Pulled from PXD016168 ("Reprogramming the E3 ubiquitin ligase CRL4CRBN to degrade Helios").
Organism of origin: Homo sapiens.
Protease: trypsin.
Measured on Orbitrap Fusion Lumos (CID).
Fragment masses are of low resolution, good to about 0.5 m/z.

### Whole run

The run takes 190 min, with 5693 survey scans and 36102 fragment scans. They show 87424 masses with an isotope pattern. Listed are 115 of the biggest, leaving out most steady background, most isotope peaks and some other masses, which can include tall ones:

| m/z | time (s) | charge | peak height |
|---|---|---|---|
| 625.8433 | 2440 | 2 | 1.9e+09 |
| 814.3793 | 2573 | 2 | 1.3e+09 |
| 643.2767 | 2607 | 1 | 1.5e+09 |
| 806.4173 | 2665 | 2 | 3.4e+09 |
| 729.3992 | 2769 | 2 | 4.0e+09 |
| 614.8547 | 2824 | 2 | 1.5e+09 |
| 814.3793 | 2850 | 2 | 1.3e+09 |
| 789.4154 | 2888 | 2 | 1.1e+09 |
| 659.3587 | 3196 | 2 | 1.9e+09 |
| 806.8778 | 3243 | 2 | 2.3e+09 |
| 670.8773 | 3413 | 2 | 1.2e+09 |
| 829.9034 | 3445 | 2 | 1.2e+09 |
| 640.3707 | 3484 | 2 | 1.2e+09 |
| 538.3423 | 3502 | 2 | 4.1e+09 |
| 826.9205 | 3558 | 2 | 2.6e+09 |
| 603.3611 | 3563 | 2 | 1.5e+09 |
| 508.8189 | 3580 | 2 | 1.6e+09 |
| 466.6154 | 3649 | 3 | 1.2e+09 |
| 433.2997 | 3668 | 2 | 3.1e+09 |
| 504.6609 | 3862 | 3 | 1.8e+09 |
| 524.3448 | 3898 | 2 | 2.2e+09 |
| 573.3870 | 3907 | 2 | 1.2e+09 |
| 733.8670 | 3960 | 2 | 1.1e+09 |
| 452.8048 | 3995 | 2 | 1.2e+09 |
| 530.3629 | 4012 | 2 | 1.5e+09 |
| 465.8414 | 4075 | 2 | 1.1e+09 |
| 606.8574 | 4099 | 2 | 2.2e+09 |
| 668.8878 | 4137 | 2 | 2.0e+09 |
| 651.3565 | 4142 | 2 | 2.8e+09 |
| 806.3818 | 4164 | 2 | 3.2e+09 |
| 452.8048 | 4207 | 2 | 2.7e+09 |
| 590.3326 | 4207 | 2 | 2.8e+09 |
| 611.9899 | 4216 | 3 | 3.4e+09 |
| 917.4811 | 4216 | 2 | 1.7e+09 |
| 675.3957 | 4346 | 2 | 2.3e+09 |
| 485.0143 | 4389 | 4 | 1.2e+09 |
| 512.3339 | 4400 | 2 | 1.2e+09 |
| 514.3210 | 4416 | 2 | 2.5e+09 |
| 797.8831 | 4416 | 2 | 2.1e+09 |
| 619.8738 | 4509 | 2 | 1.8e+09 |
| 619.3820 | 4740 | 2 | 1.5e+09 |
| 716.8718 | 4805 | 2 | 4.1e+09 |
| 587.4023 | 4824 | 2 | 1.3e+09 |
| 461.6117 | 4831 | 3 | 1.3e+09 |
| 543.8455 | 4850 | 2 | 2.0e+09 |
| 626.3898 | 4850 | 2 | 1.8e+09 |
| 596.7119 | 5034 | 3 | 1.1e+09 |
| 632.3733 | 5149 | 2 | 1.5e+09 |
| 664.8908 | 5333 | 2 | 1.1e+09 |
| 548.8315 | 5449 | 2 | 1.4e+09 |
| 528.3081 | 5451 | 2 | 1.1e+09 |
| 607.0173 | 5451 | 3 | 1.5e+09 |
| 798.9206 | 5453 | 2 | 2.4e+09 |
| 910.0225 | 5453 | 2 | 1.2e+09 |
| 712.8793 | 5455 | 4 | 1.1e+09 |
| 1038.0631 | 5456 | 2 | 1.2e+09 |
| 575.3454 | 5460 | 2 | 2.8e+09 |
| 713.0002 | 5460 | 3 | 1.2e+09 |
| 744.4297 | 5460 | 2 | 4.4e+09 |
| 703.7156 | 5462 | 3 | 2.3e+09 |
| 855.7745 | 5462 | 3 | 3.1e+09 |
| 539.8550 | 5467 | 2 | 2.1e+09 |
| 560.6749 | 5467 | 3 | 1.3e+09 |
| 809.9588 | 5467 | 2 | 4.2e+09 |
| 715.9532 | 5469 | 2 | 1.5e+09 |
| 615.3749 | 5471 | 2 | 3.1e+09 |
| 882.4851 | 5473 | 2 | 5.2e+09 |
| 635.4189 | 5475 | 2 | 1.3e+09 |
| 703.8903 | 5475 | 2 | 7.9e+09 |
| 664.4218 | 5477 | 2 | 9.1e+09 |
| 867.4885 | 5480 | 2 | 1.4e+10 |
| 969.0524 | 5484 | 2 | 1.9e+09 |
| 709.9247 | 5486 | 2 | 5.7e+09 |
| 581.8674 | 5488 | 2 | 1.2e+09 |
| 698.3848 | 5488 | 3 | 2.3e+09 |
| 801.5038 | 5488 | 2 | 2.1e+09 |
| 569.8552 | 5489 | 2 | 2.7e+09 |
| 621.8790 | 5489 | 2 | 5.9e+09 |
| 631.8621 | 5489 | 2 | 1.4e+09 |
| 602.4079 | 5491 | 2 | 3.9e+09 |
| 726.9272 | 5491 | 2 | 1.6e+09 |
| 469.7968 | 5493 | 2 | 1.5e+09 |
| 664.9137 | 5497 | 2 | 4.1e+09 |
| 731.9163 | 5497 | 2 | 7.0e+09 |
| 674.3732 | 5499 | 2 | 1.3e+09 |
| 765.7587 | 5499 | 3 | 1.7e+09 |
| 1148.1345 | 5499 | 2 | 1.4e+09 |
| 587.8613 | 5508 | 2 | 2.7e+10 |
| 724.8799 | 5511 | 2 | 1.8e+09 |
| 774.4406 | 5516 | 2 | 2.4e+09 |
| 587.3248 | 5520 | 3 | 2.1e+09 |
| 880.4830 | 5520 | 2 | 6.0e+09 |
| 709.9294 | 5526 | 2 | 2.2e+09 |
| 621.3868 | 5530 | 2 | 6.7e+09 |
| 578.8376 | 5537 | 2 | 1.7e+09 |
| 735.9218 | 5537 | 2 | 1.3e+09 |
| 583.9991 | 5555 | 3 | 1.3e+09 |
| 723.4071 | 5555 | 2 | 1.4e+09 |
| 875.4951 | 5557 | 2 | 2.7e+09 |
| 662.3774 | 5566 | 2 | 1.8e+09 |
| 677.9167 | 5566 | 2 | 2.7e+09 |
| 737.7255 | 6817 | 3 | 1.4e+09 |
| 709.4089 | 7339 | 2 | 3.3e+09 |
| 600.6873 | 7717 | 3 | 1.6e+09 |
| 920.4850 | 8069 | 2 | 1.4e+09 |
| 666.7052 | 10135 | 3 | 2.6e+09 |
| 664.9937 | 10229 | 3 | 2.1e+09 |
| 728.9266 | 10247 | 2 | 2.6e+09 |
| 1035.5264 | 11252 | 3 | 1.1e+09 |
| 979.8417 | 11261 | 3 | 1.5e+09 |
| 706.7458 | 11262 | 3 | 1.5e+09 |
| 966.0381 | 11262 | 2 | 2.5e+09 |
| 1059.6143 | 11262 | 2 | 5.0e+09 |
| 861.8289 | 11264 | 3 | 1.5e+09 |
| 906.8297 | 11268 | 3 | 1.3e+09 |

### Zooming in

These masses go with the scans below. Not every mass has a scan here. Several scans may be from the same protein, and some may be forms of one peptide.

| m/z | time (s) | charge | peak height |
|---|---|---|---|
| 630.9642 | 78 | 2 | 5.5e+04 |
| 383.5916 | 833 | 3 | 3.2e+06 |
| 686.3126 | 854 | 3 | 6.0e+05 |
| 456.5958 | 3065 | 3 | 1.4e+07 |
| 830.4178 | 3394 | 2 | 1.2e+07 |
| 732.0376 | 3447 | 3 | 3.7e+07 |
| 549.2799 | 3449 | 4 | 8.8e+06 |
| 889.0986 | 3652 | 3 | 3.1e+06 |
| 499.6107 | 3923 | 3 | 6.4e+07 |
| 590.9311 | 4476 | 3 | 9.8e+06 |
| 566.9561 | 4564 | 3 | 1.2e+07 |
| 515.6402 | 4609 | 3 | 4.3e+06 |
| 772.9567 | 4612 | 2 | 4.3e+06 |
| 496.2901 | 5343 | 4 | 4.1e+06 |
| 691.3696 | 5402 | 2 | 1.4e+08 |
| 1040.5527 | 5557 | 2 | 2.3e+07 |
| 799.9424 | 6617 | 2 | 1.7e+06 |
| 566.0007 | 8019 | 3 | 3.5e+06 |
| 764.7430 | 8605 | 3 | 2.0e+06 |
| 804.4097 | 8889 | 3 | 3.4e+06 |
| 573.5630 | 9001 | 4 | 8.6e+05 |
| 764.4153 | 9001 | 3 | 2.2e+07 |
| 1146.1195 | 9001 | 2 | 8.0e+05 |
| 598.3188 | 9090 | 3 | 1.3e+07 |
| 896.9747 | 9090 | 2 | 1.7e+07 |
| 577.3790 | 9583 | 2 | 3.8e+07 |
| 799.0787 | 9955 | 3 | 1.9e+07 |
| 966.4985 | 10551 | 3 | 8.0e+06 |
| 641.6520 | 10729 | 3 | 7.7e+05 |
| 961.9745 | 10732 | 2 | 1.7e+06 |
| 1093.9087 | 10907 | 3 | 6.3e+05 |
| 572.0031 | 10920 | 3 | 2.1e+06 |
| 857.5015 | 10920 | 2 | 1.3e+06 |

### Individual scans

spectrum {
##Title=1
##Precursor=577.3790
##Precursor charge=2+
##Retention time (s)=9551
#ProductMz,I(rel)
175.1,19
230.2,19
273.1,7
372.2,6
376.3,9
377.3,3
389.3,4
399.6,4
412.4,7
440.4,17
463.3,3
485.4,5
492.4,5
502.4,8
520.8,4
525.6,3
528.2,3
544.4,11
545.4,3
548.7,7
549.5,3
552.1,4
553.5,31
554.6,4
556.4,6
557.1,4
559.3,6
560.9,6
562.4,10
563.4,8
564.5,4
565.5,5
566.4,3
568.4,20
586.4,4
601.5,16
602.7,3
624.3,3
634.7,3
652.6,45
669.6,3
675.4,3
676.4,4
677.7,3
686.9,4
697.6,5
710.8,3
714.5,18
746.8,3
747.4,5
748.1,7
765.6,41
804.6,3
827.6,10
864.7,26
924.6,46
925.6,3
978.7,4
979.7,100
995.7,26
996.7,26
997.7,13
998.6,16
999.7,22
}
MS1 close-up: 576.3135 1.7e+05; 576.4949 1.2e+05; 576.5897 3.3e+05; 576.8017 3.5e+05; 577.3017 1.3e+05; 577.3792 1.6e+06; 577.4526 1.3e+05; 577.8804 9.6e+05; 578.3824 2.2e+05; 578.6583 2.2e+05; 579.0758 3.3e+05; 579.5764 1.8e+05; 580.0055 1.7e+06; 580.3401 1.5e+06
Peak labels: {"y1+": 175.1, "y3+": 389.3, "y4+": 502.4, "y5+": 601.5, "y6+": 714.5, "y7+": 827.6, "b2+": 440.4, "b3+": 553.5, "b4+": 652.6, "b5+": 765.6, "b6+": 864.7, "b7+": 979.7, "y2-NH3+": 273.1, "y3-NH3+": 372.2, "y4-NH3+": 485.4, "a2+": 412.4, "a3+": 525.6, "prec-H2O++": 568.4, "b3+ isotope": 554.6}
Likeliest peptide: [TMT6plex]-PLLVLVDR [99%]
From: Sec1 family domain-containing protein 1 (SCFD1, Q8WVM8)

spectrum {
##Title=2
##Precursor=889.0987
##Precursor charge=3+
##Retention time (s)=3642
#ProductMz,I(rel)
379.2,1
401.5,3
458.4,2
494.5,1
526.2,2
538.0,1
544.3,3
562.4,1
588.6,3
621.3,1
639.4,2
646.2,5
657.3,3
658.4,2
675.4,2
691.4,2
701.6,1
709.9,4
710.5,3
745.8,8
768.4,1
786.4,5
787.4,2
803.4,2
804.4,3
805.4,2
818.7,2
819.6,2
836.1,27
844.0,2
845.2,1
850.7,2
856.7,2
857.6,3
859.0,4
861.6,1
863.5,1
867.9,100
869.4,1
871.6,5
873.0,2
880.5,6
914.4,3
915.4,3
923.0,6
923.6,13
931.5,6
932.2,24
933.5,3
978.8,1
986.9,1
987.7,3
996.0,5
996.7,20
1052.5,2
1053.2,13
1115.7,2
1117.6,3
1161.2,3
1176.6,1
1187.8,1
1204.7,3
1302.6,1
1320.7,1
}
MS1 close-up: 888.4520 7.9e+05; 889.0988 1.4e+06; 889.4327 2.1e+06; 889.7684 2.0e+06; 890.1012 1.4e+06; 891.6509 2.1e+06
Peak labels: {"y5++": 401.5, "y7+": 987.7, "y11++": 709.9, "y14++": 867.9, "y15++": 931.5, "y16++": 996.0, "y17++": 1052.5, "b7+": 804.4, "b5-H2O+": 544.3, "b6-H2O+": 657.3, "b7-H2O+": 786.4, "b8-H2O+": 914.4, "y12++ or b13++": 745.8, "b6-H2O+ isotope": 658.4, "b7-H2O+ isotope": 787.4, "b7+ isotope": 805.4}
Likeliest peptide: EESSELEQPFAQDTSSVGPDRK[TMT6plex] [99%]
From: Scaffold attachment factor B1 (SAFB, Q15424) (or a close relative)

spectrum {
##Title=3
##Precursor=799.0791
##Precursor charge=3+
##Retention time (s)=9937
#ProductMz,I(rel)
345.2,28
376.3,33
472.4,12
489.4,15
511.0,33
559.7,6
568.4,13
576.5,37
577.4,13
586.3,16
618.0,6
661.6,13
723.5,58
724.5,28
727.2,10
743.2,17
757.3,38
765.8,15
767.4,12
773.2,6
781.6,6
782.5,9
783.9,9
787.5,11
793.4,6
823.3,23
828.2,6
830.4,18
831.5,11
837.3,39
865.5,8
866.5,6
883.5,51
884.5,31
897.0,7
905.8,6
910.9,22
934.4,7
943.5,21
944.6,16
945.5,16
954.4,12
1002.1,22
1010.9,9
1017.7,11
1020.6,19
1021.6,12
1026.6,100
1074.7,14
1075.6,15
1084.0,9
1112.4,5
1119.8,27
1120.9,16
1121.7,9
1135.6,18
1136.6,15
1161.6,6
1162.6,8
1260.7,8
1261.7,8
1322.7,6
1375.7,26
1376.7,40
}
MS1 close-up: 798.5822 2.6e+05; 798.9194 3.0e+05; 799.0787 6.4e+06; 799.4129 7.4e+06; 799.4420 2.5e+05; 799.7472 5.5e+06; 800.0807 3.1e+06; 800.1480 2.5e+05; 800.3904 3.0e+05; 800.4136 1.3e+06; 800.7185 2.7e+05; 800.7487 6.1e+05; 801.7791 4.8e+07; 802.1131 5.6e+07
Peak labels: {"y1+": 376.3, "y2+": 489.4, "y3+": 576.5, "y4+": 723.5, "y5+": 883.5, "y6+": 1020.6, "y6++": 511.0, "y7+": 1135.6, "y8++": 618.0, "y9++": 661.6, "y10++": 727.2, "y13++": 905.8, "b1+": 345.2, "b4+": 586.3, "b6+": 830.4, "b7+": 943.5, "b8+": 1074.7, "b9+": 1161.6, "b10+": 1260.7, "b11+": 1375.7, "b12++": 757.3, "b13++": 837.3, "b14++": 910.9, "b15++": 954.4, "b16++": 1010.9, "y5-H2O+": 865.5, "b7++ or y2-NH3+": 472.4, "prec-H2O+++": 793.4, "y3+ isotope": 577.4, "y4+ isotope": 724.5, "b6+ isotope": 831.5, "y5+ isotope": 884.5, "y6+ isotope": 1021.6, "y7+ isotope": 1136.6}
Likeliest peptide: [TMT6plex]-DPSGPFLMSVDHC[Carbamidomethyl]FSIK[TMT6plex] [99%]
From: Selenocysteine-specific elongation factor (EEFSEC, P57772)

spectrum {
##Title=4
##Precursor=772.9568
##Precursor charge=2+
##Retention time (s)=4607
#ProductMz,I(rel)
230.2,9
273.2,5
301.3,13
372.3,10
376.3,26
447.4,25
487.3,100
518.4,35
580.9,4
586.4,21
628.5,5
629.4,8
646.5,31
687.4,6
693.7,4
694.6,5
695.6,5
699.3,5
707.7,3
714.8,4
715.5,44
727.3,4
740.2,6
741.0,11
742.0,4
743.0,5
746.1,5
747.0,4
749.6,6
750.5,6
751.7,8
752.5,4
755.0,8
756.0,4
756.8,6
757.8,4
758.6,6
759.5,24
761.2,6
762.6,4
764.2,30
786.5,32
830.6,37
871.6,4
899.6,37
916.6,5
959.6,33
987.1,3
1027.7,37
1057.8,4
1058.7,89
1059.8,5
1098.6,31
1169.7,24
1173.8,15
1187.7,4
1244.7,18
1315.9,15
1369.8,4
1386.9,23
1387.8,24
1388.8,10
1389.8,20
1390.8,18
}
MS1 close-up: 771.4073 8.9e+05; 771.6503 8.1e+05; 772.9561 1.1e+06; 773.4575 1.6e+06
Peak labels: {"y1+": 376.3, "y2+": 447.4, "y3+": 518.4, "y4+": 646.5, "y5+": 759.5, "y6+": 830.6, "y7+": 959.6, "y8+": 1058.7, "y9+": 1173.8, "y10+": 1244.7, "b1+": 301.3, "b2+": 372.3, "b3+": 487.3, "b4+": 586.4, "b5+": 715.5, "b6+": 786.5, "b7+": 899.6, "b8+": 1027.7, "b9+": 1098.6, "b10+": 1169.7, "y4-H2O+": 628.5, "y4-NH3+": 629.4, "a1+": 273.2, "a5+": 687.4, "a7+": 871.6, "prec-H2O++": 764.2, "y8+ isotope": 1059.8}
Likeliest peptide: [TMT6plex]-AADVEALQAAK[TMT6plex] [99%]
From: Nucleoprotein TPR (TPR, P12270)

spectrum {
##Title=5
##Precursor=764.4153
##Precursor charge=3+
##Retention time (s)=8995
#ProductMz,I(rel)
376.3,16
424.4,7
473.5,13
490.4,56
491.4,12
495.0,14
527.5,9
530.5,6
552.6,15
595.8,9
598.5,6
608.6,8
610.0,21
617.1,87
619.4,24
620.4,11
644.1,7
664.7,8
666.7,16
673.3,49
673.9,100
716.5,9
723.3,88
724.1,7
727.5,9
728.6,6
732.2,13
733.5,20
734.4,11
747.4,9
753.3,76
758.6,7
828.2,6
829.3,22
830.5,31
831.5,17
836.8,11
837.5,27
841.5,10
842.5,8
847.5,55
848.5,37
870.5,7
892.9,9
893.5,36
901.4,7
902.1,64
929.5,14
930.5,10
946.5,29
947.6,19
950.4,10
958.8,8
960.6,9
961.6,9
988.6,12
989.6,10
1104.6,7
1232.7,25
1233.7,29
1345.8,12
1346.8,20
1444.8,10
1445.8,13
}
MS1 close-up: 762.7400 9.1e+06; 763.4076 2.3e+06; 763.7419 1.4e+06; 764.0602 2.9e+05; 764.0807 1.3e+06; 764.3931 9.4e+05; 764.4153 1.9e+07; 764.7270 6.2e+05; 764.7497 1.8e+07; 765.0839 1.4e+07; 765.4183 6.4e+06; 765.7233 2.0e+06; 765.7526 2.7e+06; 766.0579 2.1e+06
Peak labels: {"y1+": 376.3, "y2+": 490.4, "y3+": 619.4, "y4+": 733.5, "y5+": 847.5, "y5++": 424.4, "y6+": 946.5, "y7++": 530.5, "b3+": 527.5, "b4+": 598.5, "b5+": 727.5, "b6+": 841.5, "b7+": 988.6, "b7++": 495.0, "b8++": 552.6, "b9+": 1232.7, "b9++": 617.1, "b10+": 1345.8, "b10++": 673.3, "b11+": 1444.8, "b11++": 723.3, "b14++": 901.4, "b15++": 958.8, "y4-NH3+": 716.5, "y5-NH3+": 830.5, "y6-NH3+": 929.5, "b13-H2O++": 828.2, "a7+": 960.6, "prec-H2O+++": 758.6, "y2+ isotope": 491.4, "y3+ isotope": 620.4, "y4+ isotope": 734.4, "y5-NH3+ isotope": 831.5, "y5+ isotope": 848.5, "y6-NH3+ isotope": 930.5, "y6+ isotope": 947.6, "b7+ isotope": 989.6}
Likeliest peptide: [TMT6plex]-VVVAENFDEIVNNENK[TMT6plex] [99%]
From: Protein disulfide-isomerase A3 (PDIA3, P30101)

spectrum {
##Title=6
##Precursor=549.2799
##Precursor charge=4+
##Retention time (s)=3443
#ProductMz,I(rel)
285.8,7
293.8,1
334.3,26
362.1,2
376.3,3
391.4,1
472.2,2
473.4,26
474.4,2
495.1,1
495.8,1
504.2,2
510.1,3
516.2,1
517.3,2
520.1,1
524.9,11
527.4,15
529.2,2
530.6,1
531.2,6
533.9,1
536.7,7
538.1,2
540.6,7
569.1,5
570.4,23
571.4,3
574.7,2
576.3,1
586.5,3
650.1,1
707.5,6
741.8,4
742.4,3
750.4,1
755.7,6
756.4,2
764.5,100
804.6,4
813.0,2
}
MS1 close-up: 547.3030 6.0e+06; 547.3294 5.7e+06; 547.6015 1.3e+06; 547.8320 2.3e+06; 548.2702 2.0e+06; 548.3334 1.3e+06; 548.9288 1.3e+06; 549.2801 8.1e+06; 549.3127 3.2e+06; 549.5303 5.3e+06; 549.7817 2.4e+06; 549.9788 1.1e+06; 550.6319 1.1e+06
Peak labels: {"y1+": 376.3, "y2+": 473.4, "y3+": 570.4, "y3++": 285.8, "y4++": 334.3, "b9++": 707.5, "b10++": 764.5, "b11++": 813.0, "y2+ isotope": 474.4, "y3+ isotope": 571.4}
Likeliest peptide: [TMT6plex]-YNQTHYDFDNPPPK[TMT6plex] [99%]
From: Splicing factor Cactin (CACTIN, Q8WUQ7)

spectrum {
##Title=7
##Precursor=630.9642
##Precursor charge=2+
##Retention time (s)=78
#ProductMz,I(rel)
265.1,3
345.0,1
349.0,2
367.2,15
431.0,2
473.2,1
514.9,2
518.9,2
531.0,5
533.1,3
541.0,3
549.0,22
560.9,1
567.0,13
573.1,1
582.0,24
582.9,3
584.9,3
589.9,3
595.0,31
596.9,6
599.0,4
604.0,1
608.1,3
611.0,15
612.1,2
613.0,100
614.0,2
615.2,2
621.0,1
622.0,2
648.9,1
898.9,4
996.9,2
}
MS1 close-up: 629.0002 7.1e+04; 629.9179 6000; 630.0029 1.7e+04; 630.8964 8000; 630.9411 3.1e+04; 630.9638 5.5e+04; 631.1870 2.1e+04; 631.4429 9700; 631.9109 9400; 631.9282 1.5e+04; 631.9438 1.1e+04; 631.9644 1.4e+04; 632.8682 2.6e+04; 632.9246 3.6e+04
Peak labels: none made
Likeliest peptide: unidentified

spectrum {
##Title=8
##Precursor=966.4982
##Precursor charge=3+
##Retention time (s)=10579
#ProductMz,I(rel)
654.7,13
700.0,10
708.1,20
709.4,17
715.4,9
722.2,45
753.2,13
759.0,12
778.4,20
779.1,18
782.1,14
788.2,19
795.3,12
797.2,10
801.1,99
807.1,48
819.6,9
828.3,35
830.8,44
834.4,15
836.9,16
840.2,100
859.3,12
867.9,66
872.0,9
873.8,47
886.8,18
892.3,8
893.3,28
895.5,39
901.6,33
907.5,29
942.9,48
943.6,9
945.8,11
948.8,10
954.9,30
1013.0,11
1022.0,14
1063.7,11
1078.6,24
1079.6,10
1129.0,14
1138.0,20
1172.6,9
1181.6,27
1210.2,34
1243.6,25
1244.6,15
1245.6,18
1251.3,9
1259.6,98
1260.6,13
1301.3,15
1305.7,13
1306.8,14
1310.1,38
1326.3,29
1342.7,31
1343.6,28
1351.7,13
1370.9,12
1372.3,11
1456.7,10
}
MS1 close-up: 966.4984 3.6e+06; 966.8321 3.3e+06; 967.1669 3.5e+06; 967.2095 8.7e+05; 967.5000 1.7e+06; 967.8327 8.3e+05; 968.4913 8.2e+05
Peak labels: none made
Likeliest peptide: none found

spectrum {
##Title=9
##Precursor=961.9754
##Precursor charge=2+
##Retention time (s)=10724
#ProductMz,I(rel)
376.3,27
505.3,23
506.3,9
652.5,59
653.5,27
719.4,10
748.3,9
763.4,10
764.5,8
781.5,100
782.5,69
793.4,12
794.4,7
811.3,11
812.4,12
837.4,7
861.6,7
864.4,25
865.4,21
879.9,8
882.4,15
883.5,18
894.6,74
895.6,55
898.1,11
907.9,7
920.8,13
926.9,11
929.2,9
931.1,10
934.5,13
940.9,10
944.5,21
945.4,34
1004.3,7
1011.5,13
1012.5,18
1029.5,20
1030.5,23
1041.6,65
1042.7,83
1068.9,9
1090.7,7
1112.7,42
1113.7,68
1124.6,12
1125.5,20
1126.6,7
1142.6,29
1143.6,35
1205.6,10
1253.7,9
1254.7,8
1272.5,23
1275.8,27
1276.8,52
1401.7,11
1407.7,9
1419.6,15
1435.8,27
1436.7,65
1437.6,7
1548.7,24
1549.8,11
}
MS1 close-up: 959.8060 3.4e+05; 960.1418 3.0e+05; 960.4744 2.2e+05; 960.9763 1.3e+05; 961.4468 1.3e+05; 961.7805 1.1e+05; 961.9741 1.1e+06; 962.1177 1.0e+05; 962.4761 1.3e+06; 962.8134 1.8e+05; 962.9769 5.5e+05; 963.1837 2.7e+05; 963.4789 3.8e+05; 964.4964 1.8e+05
Peak labels: {"y1+": 376.3, "y2+": 505.3, "y3+": 652.5, "y4+": 781.5, "y5+": 894.6, "y6+": 1041.6, "y7+": 1112.7, "y8+": 1275.8, "y9+": 1435.8, "y10+": 1548.7, "b7+": 811.3, "b8+": 882.4, "b9+": 1029.5, "b10+": 1142.6, "y4-H2O+": 763.4, "b7-H2O+": 793.4, "b8-H2O+": 864.4, "b9-H2O+": 1011.5, "b10-H2O+": 1124.6, "b11-H2O+": 1253.7, "y2+ isotope": 506.3, "y3+ isotope": 653.5, "b7-H2O+ isotope": 794.4, "b11-H2O+ isotope": 1254.7, "y10+ isotope": 1549.8}
Likeliest peptide: TGESLC[Carbamidomethyl]YAFIEFEK[TMT6plex] [99%]
From: Peptidyl-prolyl cis-trans isomerase-like 4 (PPIL4, Q8WUA2)

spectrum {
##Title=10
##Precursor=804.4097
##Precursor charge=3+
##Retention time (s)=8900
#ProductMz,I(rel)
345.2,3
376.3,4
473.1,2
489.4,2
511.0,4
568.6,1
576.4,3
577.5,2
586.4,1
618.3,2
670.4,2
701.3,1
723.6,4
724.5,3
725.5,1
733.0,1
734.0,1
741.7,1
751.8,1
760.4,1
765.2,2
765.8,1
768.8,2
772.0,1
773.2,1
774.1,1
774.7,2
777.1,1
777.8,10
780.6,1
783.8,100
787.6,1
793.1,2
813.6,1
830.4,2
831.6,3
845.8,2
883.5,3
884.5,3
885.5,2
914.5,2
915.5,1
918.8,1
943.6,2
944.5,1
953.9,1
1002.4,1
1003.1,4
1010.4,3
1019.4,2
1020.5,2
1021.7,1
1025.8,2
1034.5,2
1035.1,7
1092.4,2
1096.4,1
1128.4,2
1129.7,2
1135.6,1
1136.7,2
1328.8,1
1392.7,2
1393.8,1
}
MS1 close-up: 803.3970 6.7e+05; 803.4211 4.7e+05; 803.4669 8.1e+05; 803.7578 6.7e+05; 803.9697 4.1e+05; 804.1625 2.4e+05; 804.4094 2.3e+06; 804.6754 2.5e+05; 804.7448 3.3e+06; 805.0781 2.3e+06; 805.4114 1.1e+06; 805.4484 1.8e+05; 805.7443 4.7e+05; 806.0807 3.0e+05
Relative to scan 3, this peptide measures about 15.99 Da heavier. Shared peaks include that scan's b1+, y1+, y3+, y4+, y5+, y6+ and y6++.
Peak labels: {"y1+": 376.3, "y3+": 576.4, "y4+": 723.6, "y5+": 883.5, "y6+": 1020.5, "y6++": 511.0, "b1+": 345.2, "y6+ isotope": 1021.7}
Likeliest peptide: [TMT6plex]-DPSGPFLM[Oxidation]SVDHC[Carbamidomethyl]FSIK[TMT6plex] [99%]
From: Selenocysteine-specific elongation factor (EEFSEC, P57772)

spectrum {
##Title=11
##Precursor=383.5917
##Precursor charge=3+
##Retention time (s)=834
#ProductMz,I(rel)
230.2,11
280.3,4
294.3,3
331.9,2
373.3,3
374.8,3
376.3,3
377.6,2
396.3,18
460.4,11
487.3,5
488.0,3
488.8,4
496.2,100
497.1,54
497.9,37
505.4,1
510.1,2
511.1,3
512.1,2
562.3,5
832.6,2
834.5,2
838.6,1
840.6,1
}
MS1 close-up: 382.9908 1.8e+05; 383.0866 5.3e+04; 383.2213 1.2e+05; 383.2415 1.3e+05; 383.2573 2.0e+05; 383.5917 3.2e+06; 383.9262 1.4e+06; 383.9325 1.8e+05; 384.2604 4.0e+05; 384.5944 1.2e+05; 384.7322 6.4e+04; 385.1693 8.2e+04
Peak labels: none made
Likeliest peptide: unassigned

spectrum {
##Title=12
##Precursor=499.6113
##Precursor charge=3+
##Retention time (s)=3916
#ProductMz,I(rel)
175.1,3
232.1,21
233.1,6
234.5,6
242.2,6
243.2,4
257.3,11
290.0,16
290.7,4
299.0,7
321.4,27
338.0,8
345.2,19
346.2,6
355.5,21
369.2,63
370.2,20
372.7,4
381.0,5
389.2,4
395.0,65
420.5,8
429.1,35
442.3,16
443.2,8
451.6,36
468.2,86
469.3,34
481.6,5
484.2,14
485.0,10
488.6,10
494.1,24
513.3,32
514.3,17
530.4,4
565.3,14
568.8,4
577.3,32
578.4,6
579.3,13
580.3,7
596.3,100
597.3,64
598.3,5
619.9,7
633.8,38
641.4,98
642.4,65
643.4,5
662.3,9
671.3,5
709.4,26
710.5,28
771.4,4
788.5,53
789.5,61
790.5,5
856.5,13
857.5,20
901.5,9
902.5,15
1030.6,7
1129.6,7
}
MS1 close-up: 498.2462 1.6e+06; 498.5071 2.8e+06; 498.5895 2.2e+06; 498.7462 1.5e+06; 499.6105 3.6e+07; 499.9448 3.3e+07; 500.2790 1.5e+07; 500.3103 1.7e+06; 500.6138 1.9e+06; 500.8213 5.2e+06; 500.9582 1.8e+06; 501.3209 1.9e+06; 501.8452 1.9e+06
Peak labels: {"y1+": 175.1, "y2+": 232.1, "y3+": 369.2, "y4+": 468.2, "y5+": 596.3, "y5++": 299.0, "y6+": 709.4, "y6++": 355.5, "y7+": 856.5, "y7++": 429.1, "y10++": 577.3, "b1+": 345.2, "b2+": 442.3, "b3+": 513.3, "b3++": 257.3, "b4+": 641.4, "b4++": 321.4, "b5+": 788.5, "b5++": 395.0, "b6+": 901.5, "b6++": 451.6, "b8++": 565.3, "b9++": 633.8, "b10++": 662.3, "y5-NH3+": 579.3, "b5-NH3+": 771.4, "y3+ isotope": 370.2, "y4+ isotope": 469.3}
Likeliest peptide: [TMT6plex]-DPAQFLQVHGR [99%]
From: CLK4-associating serine/arginine rich protein (CLASRP, Q8N2M8)

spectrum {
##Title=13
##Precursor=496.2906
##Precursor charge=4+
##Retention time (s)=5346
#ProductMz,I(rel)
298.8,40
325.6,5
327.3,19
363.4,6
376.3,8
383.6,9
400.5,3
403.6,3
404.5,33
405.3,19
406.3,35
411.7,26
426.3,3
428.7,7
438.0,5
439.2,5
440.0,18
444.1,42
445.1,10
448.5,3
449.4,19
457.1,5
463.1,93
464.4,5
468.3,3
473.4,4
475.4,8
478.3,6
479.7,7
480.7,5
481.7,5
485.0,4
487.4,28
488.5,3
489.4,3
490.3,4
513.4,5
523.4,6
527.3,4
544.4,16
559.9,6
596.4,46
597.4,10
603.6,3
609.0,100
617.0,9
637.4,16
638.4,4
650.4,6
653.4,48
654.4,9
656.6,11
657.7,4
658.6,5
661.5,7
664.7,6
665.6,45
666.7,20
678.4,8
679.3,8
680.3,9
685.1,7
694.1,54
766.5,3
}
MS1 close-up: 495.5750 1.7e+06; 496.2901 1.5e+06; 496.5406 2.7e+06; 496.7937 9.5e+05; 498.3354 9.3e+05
Peak labels: {"y5+": 596.4, "y5++": 298.8, "y6+": 653.4, "y6++": 327.3, "y7+": 766.5, "b2+": 444.1, "b8++": 544.4, "b9++": 609.0, "b10++": 665.6, "b11++": 694.1, "b10-H2O++": 656.6, "y7++ or b5++": 383.6, "b2+ isotope": 445.1, "y5+ isotope": 597.4, "y6+ isotope": 654.4}
Likeliest peptide: [TMT6plex]-LTIHAPPQELGPPVQR [98%]
From: Nucleoprotein TPR (TPR, P12270)

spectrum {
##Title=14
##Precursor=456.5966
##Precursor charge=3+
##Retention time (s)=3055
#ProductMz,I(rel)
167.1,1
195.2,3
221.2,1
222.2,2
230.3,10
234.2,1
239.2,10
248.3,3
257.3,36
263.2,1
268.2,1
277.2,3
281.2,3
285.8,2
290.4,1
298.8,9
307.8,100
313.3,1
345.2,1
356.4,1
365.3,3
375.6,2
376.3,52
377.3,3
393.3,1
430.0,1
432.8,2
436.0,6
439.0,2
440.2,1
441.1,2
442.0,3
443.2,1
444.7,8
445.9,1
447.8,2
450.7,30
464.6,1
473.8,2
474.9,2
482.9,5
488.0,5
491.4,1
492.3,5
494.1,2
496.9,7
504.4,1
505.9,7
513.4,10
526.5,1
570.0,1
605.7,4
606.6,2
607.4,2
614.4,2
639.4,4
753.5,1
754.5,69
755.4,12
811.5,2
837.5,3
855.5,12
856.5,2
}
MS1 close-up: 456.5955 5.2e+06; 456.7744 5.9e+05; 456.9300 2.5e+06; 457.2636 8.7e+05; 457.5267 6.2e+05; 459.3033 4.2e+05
Peak labels: {"y1+": 376.3, "y2+": 513.4, "y2++": 257.3, "y3++": 307.8, "b2+": 492.3, "b3+": 639.4, "b4+": 754.5, "b5+": 855.5, "b6++": 496.9, "b5-H2O+": 837.5, "prec-H2O+++": 450.7, "y1+ isotope": 377.3, "b4+ isotope": 755.4, "b5+ isotope": 856.5}
Likeliest peptide: [TMT6plex]-YVFDTHK[TMT6plex] [99%]
From: Selenocysteine-specific elongation factor (EEFSEC, P57772)

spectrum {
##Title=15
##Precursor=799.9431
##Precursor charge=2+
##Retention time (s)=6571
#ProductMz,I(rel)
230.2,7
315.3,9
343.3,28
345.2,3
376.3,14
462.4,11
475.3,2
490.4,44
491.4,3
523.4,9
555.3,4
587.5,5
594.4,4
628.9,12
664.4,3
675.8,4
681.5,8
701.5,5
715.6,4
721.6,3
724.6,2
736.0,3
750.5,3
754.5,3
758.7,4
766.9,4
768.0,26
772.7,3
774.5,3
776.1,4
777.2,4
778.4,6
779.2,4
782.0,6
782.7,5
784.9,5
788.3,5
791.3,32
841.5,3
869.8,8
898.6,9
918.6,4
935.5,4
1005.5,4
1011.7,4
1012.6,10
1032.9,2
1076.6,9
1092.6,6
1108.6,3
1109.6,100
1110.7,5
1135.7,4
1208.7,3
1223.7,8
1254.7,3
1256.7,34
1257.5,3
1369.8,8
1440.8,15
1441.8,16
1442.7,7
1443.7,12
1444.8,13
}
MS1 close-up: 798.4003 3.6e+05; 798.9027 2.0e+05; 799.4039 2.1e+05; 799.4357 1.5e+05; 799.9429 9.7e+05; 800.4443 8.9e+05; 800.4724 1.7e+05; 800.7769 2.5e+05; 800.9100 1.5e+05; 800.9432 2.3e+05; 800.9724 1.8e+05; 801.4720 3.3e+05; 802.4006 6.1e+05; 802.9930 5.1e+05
Peak labels: {"y1+": 376.3, "y2+": 523.4, "y3+": 594.4, "y4+": 681.5, "y5+": 841.5, "y6+": 898.6, "y7+": 1012.6, "y8+": 1109.6, "y8++": 555.3, "y9+": 1256.7, "y9++": 628.9, "b1+": 343.3, "b2+": 490.4, "b3+": 587.5, "b4+": 701.5, "b6+": 918.6, "b7+": 1005.5, "b8+": 1076.6, "b9+": 1223.7, "y4-NH3+": 664.4, "y8-NH3+": 1092.6, "a1+": 315.3, "a2+": 462.4, "prec-H2O++": 791.3, "b2+ isotope": 491.4, "y8+ isotope": 1110.7, "y9+ isotope": 1257.5}
Likeliest peptide: [TMT6plex]-LFPNGC[Carbamidomethyl]SAFK[TMT6plex] [99%]
From: Dedicator of cytokinesis protein 11 (DOCK11, Q5JSL3)

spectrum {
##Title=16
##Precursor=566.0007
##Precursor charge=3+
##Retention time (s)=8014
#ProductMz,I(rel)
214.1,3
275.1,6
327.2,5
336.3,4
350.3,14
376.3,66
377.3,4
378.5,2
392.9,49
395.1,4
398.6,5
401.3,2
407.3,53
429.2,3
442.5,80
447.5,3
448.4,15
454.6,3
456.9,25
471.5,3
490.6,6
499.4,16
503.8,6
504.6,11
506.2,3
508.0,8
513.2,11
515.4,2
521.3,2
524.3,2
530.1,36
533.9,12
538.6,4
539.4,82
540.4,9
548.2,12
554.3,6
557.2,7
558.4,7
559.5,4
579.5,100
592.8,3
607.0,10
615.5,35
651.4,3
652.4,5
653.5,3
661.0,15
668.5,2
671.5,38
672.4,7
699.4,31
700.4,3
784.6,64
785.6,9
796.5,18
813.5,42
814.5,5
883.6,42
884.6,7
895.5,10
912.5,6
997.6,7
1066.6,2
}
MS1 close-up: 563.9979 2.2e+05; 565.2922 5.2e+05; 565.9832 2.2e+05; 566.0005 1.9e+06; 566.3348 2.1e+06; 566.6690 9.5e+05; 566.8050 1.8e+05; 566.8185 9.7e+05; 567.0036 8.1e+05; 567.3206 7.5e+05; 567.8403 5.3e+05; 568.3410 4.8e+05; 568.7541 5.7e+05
Peak labels: {"y1+": 376.3, "y2+": 539.4, "y3+": 699.4, "y3++": 350.3, "y4+": 813.5, "y4++": 407.3, "y5+": 912.5, "y5++": 456.9, "y6++": 513.2, "b2+": 471.5, "b3+": 558.4, "b4+": 671.5, "b5+": 784.6, "b5++": 392.9, "b6+": 883.6, "b6++": 442.5, "b7+": 997.6, "b7++": 499.4, "b8++": 579.5, "y4-NH3+": 796.5, "y5-NH3+": 895.5, "b9++ or y9-H2O++": 661.0, "y1+ isotope": 377.3, "b4+ isotope": 672.4, "y3+ isotope": 700.4, "b5+ isotope": 785.6, "y4+ isotope": 814.5, "b6+ isotope": 884.6}
Likeliest peptide: [TMT6plex]-QLSILVNC[Carbamidomethyl]YK[TMT6plex] [99%]
From: E3 ubiquitin-protein ligase MSL2 (MSL2, Q9HCI7)

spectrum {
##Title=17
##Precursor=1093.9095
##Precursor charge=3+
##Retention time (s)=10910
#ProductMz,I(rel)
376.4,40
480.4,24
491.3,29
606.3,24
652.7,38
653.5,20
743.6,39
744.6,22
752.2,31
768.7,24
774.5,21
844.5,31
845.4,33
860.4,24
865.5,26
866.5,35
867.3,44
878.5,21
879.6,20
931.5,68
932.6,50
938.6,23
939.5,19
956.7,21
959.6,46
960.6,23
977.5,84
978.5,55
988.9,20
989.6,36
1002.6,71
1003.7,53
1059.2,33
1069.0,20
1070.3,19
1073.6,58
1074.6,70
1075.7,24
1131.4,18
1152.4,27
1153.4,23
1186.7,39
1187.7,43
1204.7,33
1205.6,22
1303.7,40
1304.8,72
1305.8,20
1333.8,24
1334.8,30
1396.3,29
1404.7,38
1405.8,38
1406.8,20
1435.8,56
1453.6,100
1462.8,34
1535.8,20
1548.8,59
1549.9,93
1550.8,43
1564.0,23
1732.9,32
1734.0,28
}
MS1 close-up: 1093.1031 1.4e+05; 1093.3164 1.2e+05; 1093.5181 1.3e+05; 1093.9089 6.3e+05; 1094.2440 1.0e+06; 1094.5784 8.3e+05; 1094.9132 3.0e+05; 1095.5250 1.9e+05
Peak labels: {"y1+": 376.4, "y2+": 491.3, "y3+": 606.3, "y4+": 743.6, "y5+": 844.5, "y6+": 931.5, "y7+": 1002.6, "y8+": 1073.6, "y9+": 1186.7, "y10+": 1333.8, "y12+": 1535.8, "y14++": 866.5, "y16++": 938.6, "y17++": 988.9, "y20++": 1152.4, "b7+": 878.5, "b8+": 977.5, "b10+": 1204.7, "b11+": 1303.7, "b12+": 1404.7, "b14+": 1548.8, "b6-NH3+": 774.5, "b7-H2O+": 860.4, "b10-NH3+": 1187.7, "y20+++ or y12++": 768.7, "y4+ isotope": 744.6, "y6+ isotope": 932.6, "b8+ isotope": 978.5, "y7+ isotope": 1003.7, "b10+ isotope": 1205.6, "b12+ isotope": 1405.8}
Likeliest peptide: [TMT6plex]-NASTSTSVINVTGSPVTTFLAASTHDDK[TMT6plex] [99%]
From: E3 ubiquitin-protein ligase MSL2 (MSL2, Q9HCI7)

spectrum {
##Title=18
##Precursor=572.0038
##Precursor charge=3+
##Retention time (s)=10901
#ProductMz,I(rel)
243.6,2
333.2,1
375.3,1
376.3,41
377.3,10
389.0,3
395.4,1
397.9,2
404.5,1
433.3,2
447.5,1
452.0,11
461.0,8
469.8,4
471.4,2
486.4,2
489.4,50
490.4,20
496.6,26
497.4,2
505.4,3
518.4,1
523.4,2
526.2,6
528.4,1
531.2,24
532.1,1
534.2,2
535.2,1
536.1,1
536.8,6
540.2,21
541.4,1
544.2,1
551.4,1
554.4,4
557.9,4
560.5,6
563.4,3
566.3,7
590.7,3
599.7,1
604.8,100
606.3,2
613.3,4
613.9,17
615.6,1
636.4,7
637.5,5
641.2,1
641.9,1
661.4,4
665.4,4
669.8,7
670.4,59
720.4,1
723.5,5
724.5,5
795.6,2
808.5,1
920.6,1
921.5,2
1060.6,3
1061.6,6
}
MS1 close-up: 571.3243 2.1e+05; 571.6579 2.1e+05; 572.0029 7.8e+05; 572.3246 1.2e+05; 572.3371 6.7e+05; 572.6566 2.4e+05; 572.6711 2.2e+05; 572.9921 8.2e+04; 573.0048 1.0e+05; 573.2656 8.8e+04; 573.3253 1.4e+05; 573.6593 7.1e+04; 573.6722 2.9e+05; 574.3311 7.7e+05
Peak labels: {"y1+": 376.3, "y2+": 489.4, "y4+": 723.5, "b6++": 461.0, "b7++": 496.6, "b8++": 540.2, "b9++": 613.3, "b6-H2O++": 452.0, "b8-H2O+": 1060.6, "b8-NH3+": 1061.6, "b9-H2O++": 604.8, "prec-H2O+++": 566.3, "y1+ isotope": 377.3, "y2+ isotope": 490.4}
Likeliest peptide: [TMT6plex]-NVNYSLASFLK[TMT6plex] [99%]
From: Dedicator of cytokinesis protein 11 (DOCK11, Q5JSL3)

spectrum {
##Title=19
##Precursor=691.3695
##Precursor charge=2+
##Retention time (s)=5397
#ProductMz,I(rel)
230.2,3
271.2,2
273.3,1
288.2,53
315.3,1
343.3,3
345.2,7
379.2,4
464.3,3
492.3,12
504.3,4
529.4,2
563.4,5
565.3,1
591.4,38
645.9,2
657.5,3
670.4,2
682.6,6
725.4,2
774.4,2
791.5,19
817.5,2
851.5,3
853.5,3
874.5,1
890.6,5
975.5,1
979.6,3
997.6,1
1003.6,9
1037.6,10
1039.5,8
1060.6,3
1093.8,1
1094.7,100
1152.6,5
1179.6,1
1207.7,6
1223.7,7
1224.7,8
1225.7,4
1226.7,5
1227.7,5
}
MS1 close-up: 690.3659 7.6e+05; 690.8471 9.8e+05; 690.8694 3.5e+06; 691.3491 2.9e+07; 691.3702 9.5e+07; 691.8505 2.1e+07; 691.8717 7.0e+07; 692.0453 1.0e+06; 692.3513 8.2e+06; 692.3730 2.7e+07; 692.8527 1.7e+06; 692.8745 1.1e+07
Peak labels: {"y2+": 288.2, "y6+": 791.5, "y7+": 890.6, "y8+": 1037.6, "b1+": 345.2, "b2+": 492.3, "b3+": 591.4, "b5+": 851.5, "b6+": 979.6, "b7+": 1094.7, "b8+": 1207.7, "y2-NH3+": 271.2, "y6-NH3+": 774.4, "b4-H2O+": 670.4, "a2+": 464.3, "a3+": 563.4, "prec-H2O++": 682.6}
Likeliest peptide: [TMT6plex]-DFVPYQDIR [99%]
From: Peptidyl-prolyl cis-trans isomerase-like 4 (PPIL4, Q8WUA2)

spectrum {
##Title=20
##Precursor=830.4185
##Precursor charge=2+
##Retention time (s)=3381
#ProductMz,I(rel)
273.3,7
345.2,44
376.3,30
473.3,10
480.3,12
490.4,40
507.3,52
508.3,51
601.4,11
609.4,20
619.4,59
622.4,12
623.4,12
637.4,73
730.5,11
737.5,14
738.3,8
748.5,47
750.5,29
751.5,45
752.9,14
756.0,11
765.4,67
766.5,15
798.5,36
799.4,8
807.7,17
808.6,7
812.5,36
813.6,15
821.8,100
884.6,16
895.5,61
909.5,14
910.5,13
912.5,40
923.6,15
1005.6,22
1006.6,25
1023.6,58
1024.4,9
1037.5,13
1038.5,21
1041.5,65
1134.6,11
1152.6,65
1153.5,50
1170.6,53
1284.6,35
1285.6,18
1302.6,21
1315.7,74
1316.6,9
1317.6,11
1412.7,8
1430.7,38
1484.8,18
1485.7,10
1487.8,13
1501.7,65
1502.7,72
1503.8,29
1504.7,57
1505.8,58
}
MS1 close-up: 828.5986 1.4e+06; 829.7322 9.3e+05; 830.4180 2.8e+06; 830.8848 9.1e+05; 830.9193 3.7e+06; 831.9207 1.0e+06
Peak labels: {"y1+": 376.3, "y2+": 490.4, "y3+": 619.4, "y4+": 748.5, "y5+": 895.5, "y6+": 1023.6, "y7+": 1152.6, "y8+": 1315.7, "b1+": 345.2, "b3+": 637.4, "b4+": 765.4, "b5+": 912.5, "b6+": 1041.5, "b7+": 1170.6, "b8+": 1284.6, "y2-NH3+": 473.3, "y3-H2O+": 601.4, "y4-H2O+": 730.5, "y6-H2O+": 1005.6, "y6-NH3+": 1006.6, "y7-H2O+": 1134.6, "a2+": 480.3, "a3+": 609.4, "prec-H2O++": 821.8, "b4+ isotope": 766.5, "y6+ isotope": 1024.4, "y7+ isotope": 1153.5, "b8+ isotope": 1285.6, "y8+ isotope": 1316.6}
Likeliest peptide: [TMT6plex]-DYEQFEENK[TMT6plex] [99%]
From: E3 ubiquitin-protein ligase MSL2 (MSL2, Q9HCI7)

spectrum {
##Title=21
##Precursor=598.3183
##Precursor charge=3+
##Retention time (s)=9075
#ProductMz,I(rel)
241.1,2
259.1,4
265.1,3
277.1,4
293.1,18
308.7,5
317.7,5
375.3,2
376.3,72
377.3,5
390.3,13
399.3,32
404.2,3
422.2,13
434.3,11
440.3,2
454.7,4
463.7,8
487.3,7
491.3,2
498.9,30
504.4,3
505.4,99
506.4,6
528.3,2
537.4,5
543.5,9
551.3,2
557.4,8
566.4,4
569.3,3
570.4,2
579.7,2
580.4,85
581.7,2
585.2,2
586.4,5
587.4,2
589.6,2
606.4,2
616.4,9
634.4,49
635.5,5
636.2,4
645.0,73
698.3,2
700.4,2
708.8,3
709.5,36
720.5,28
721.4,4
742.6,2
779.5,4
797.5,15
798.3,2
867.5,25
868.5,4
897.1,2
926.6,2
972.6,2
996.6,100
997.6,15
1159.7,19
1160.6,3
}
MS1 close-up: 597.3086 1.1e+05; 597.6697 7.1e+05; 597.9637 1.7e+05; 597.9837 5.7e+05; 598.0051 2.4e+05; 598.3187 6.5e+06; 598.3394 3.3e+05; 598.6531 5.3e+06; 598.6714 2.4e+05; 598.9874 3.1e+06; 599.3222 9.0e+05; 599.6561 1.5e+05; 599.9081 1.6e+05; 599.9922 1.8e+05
Peak labels: {"y1+": 376.3, "y2+": 505.4, "y3+": 634.4, "y3++": 317.7, "y4+": 797.5, "y4++": 399.3, "y5+": 926.6, "y5++": 463.7, "y6++": 537.4, "b3+": 557.4, "b4+": 720.5, "b5+": 867.5, "b5++": 434.3, "b6+": 996.6, "b6++": 498.9, "b7+": 1159.7, "b7++": 580.4, "b8++": 645.0, "b9++": 709.5, "y3-H2O+": 616.4, "y4-H2O+": 779.5, "b2-H2O+": 440.3, "b9-H2O++": 700.4, "y1+ isotope": 377.3, "y2+ isotope": 506.4, "y3+ isotope": 635.5, "b4+ isotope": 721.4, "y4+ isotope": 798.3, "b5+ isotope": 868.5, "b6+ isotope": 997.6, "b7+ isotope": 1160.6}
Likeliest peptide: [TMT6plex]-LDVYFEYEEK[TMT6plex] [99%]
From: Sec1 family domain-containing protein 1 (SCFD1, Q8WVM8)

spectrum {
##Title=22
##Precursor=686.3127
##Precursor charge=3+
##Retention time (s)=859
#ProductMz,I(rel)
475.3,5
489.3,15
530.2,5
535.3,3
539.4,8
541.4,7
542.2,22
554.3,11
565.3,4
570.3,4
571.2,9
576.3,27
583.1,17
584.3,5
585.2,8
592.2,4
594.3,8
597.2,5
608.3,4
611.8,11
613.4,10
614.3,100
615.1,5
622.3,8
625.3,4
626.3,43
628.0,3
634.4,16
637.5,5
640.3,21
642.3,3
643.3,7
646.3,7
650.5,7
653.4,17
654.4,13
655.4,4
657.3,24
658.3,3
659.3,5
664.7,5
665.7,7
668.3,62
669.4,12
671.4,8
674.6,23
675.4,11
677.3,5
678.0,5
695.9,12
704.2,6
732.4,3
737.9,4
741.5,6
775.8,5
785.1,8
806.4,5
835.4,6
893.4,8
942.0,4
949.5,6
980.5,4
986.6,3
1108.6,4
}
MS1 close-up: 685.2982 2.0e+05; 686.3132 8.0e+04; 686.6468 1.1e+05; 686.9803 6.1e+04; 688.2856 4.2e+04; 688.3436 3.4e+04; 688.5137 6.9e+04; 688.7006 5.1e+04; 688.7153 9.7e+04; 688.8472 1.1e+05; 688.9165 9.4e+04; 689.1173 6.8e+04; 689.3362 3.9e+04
Peak labels: {"y4+": 489.3, "y5+": 576.3, "y6+": 675.4, "y7+": 835.4, "y8+": 949.5, "y8++": 475.3, "y9++": 539.4, "y10++": 583.1, "y11++": 626.3, "b3+": 535.3, "b4+": 634.4, "b6+": 806.4, "b7+": 893.4, "b8+": 980.5, "b9+": 1108.6, "b10++": 611.8, "b13++": 785.1, "b16++": 942.0, "y6-H2O+": 657.3}
Likeliest peptide: [TMT6plex]-M[Oxidation]ASVN[Deamidated]GSSQNC[Carbamidomethyl]VSGQER [95%]
From: Exportin-6 (XPO6, Q96QU8)

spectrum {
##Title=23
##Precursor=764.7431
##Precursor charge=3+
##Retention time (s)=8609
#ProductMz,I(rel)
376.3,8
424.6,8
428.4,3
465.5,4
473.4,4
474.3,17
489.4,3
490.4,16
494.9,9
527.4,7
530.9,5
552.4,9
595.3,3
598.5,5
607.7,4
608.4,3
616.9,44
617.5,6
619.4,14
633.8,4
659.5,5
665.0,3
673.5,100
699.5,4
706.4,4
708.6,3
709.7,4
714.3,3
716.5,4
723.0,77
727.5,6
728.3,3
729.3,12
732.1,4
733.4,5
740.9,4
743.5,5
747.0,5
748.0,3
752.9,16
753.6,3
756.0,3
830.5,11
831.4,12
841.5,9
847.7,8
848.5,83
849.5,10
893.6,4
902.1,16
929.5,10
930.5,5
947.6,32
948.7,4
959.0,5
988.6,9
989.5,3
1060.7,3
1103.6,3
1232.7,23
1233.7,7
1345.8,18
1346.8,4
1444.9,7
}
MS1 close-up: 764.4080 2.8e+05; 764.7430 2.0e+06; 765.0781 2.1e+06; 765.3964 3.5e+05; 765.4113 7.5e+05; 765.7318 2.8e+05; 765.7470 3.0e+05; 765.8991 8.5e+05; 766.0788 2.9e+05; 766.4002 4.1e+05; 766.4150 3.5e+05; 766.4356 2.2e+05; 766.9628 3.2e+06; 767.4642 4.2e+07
Compared with scan 5, the neutral mass is about 0.98 Da heavier. The peaks in common include scan 5's b11+, b11++, b15++, y1+, y2+, y3+, y4+ and y7++.
Peak labels: {"y1+": 376.3, "y2+": 490.4, "y3+": 619.4, "y4+": 733.4, "y5+": 848.5, "y6+": 947.6, "y6++": 474.3, "y7+": 1060.7, "y7++": 530.9, "y8++": 595.3, "b2+": 428.4, "b3+": 527.4, "b4+": 598.5, "b5+": 727.5, "b6+": 841.5, "b7+": 988.6, "b7++": 494.9, "b8+": 1103.6, "b8++": 552.4, "b9+": 1232.7, "b9++": 616.9, "b10+": 1345.8, "b10++": 673.5, "b11+": 1444.9, "b11++": 723.0, "b14++": 902.1, "b15++": 959.0, "y2-NH3+": 473.4, "y4-NH3+": 716.5, "y5-H2O+": 830.5, "y5-NH3+": 831.4, "y6-H2O+": 929.5, "a5+": 699.5, "b5+ isotope": 728.3, "y5+ isotope": 849.5, "y6+ isotope": 948.7, "b7+ isotope": 989.5, "b9+ isotope": 1233.7, "b10+ isotope": 1346.8}
Likeliest peptide: [TMT6plex]-VVVAENFDEIVN[Deamidated]NENK[TMT6plex] [85%] / [TMT6plex]-VVVAENFDEIVNN[Deamidated]ENK[TMT6plex] [15%]
The site of the modification is ambiguous.
From: Protein disulfide-isomerase A3 (PDIA3, P30101)

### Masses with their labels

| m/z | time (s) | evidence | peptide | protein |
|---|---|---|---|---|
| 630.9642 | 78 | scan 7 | not assigned | - |
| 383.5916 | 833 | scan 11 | not assigned | - |
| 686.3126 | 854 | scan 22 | [TMT6plex]-M[Oxidation]ASVN[Deamidated]GSSQNC[Carbamidomethyl]VSGQER | XPO6 |
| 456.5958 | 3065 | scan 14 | [TMT6plex]-YVFDTHK[TMT6plex] | EEFSEC |
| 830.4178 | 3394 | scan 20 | [TMT6plex]-DYEQFEENK[TMT6plex] | MSL2 |
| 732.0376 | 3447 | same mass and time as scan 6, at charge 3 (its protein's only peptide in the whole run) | [TMT6plex]-YNQTHYDFDNPPPK[TMT6plex] | CACTIN (rests on one peptide) |
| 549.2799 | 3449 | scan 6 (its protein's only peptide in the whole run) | [TMT6plex]-YNQTHYDFDNPPPK[TMT6plex] | CACTIN (rests on one peptide) |
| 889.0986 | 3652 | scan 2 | EESSELEQPFAQDTSSVGPDRK[TMT6plex] | SAFB (or a close relative) |
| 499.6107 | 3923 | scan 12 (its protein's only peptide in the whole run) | [TMT6plex]-DPAQFLQVHGR | CLASRP (rests on one peptide) |
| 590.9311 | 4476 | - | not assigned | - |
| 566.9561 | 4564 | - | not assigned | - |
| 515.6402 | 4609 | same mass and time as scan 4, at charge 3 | [TMT6plex]-AADVEALQAAK[TMT6plex] | TPR |
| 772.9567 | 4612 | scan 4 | [TMT6plex]-AADVEALQAAK[TMT6plex] | TPR |
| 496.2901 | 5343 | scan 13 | [TMT6plex]-LTIHAPPQELGPPVQR | TPR |
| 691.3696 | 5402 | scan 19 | [TMT6plex]-DFVPYQDIR | PPIL4 |
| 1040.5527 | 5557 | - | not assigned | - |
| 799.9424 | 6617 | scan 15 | [TMT6plex]-LFPNGC[Carbamidomethyl]SAFK[TMT6plex] | DOCK11 |
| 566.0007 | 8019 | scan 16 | [TMT6plex]-QLSILVNC[Carbamidomethyl]YK[TMT6plex] | MSL2 |
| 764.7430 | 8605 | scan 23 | [TMT6plex]-VVVAENFDEIVN[Deamidated]NENK[TMT6plex] (site uncertain) | PDIA3 |
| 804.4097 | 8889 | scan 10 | [TMT6plex]-DPSGPFLM[Oxidation]SVDHC[Carbamidomethyl]FSIK[TMT6plex] | EEFSEC |
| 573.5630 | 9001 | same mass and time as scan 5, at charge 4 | [TMT6plex]-VVVAENFDEIVNNENK[TMT6plex] | PDIA3 |
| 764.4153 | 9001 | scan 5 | [TMT6plex]-VVVAENFDEIVNNENK[TMT6plex] | PDIA3 |
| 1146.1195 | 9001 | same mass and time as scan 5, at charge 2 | [TMT6plex]-VVVAENFDEIVNNENK[TMT6plex] | PDIA3 |
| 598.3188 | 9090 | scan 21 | [TMT6plex]-LDVYFEYEEK[TMT6plex] | SCFD1 |
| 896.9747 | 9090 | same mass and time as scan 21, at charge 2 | [TMT6plex]-LDVYFEYEEK[TMT6plex] | SCFD1 |
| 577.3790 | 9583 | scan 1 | [TMT6plex]-PLLVLVDR | SCFD1 |
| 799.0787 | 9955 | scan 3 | [TMT6plex]-DPSGPFLMSVDHC[Carbamidomethyl]FSIK[TMT6plex] | EEFSEC |
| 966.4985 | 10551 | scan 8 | not assigned | - |
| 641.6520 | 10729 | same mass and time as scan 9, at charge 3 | TGESLC[Carbamidomethyl]YAFIEFEK[TMT6plex] | PPIL4 |
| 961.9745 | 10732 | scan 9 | TGESLC[Carbamidomethyl]YAFIEFEK[TMT6plex] | PPIL4 |
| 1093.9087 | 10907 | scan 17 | [TMT6plex]-NASTSTSVINVTGSPVTTFLAASTHDDK[TMT6plex] | MSL2 |
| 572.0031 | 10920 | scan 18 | [TMT6plex]-NVNYSLASFLK[TMT6plex] | DOCK11 |
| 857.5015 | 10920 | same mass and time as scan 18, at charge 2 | [TMT6plex]-NVNYSLASFLK[TMT6plex] | DOCK11 |

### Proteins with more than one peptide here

- Scans 1 and 21: 2 peptides of Sec1 family domain-containing protein 1 (SCFD1, Q8WVM8). These scans cover residues 256-263 and 418-427 of its 642 residues.
- Scans 3, 10 and 14: 2 peptides of Selenocysteine-specific elongation factor (EEFSEC, P57772). These scans cover residues 219-235 and 584-590 of its 596 residues.
- Scans 4 and 13: 2 peptides of Nucleoprotein TPR (TPR, P12270). These scans cover residues 1090-1100 and 2085-2100 of its 2363 residues.
- Scans 9 and 19: 2 peptides of Peptidyl-prolyl cis-trans isomerase-like 4 (PPIL4, Q8WUA2). These scans cover residues 147-155 and 277-290 of its 492 residues.
- Scans 15 and 18: 2 peptides of Dedicator of cytokinesis protein 11 (DOCK11, Q5JSL3). These scans cover residues 1022-1032 and 1658-1667 of its 2073 residues.
- Scans 16, 17 and 20: 3 peptides of E3 ubiquitin-protein ligase MSL2 (MSL2, Q9HCI7). These scans cover residues 86-104 and 538-565 of its 577 residues.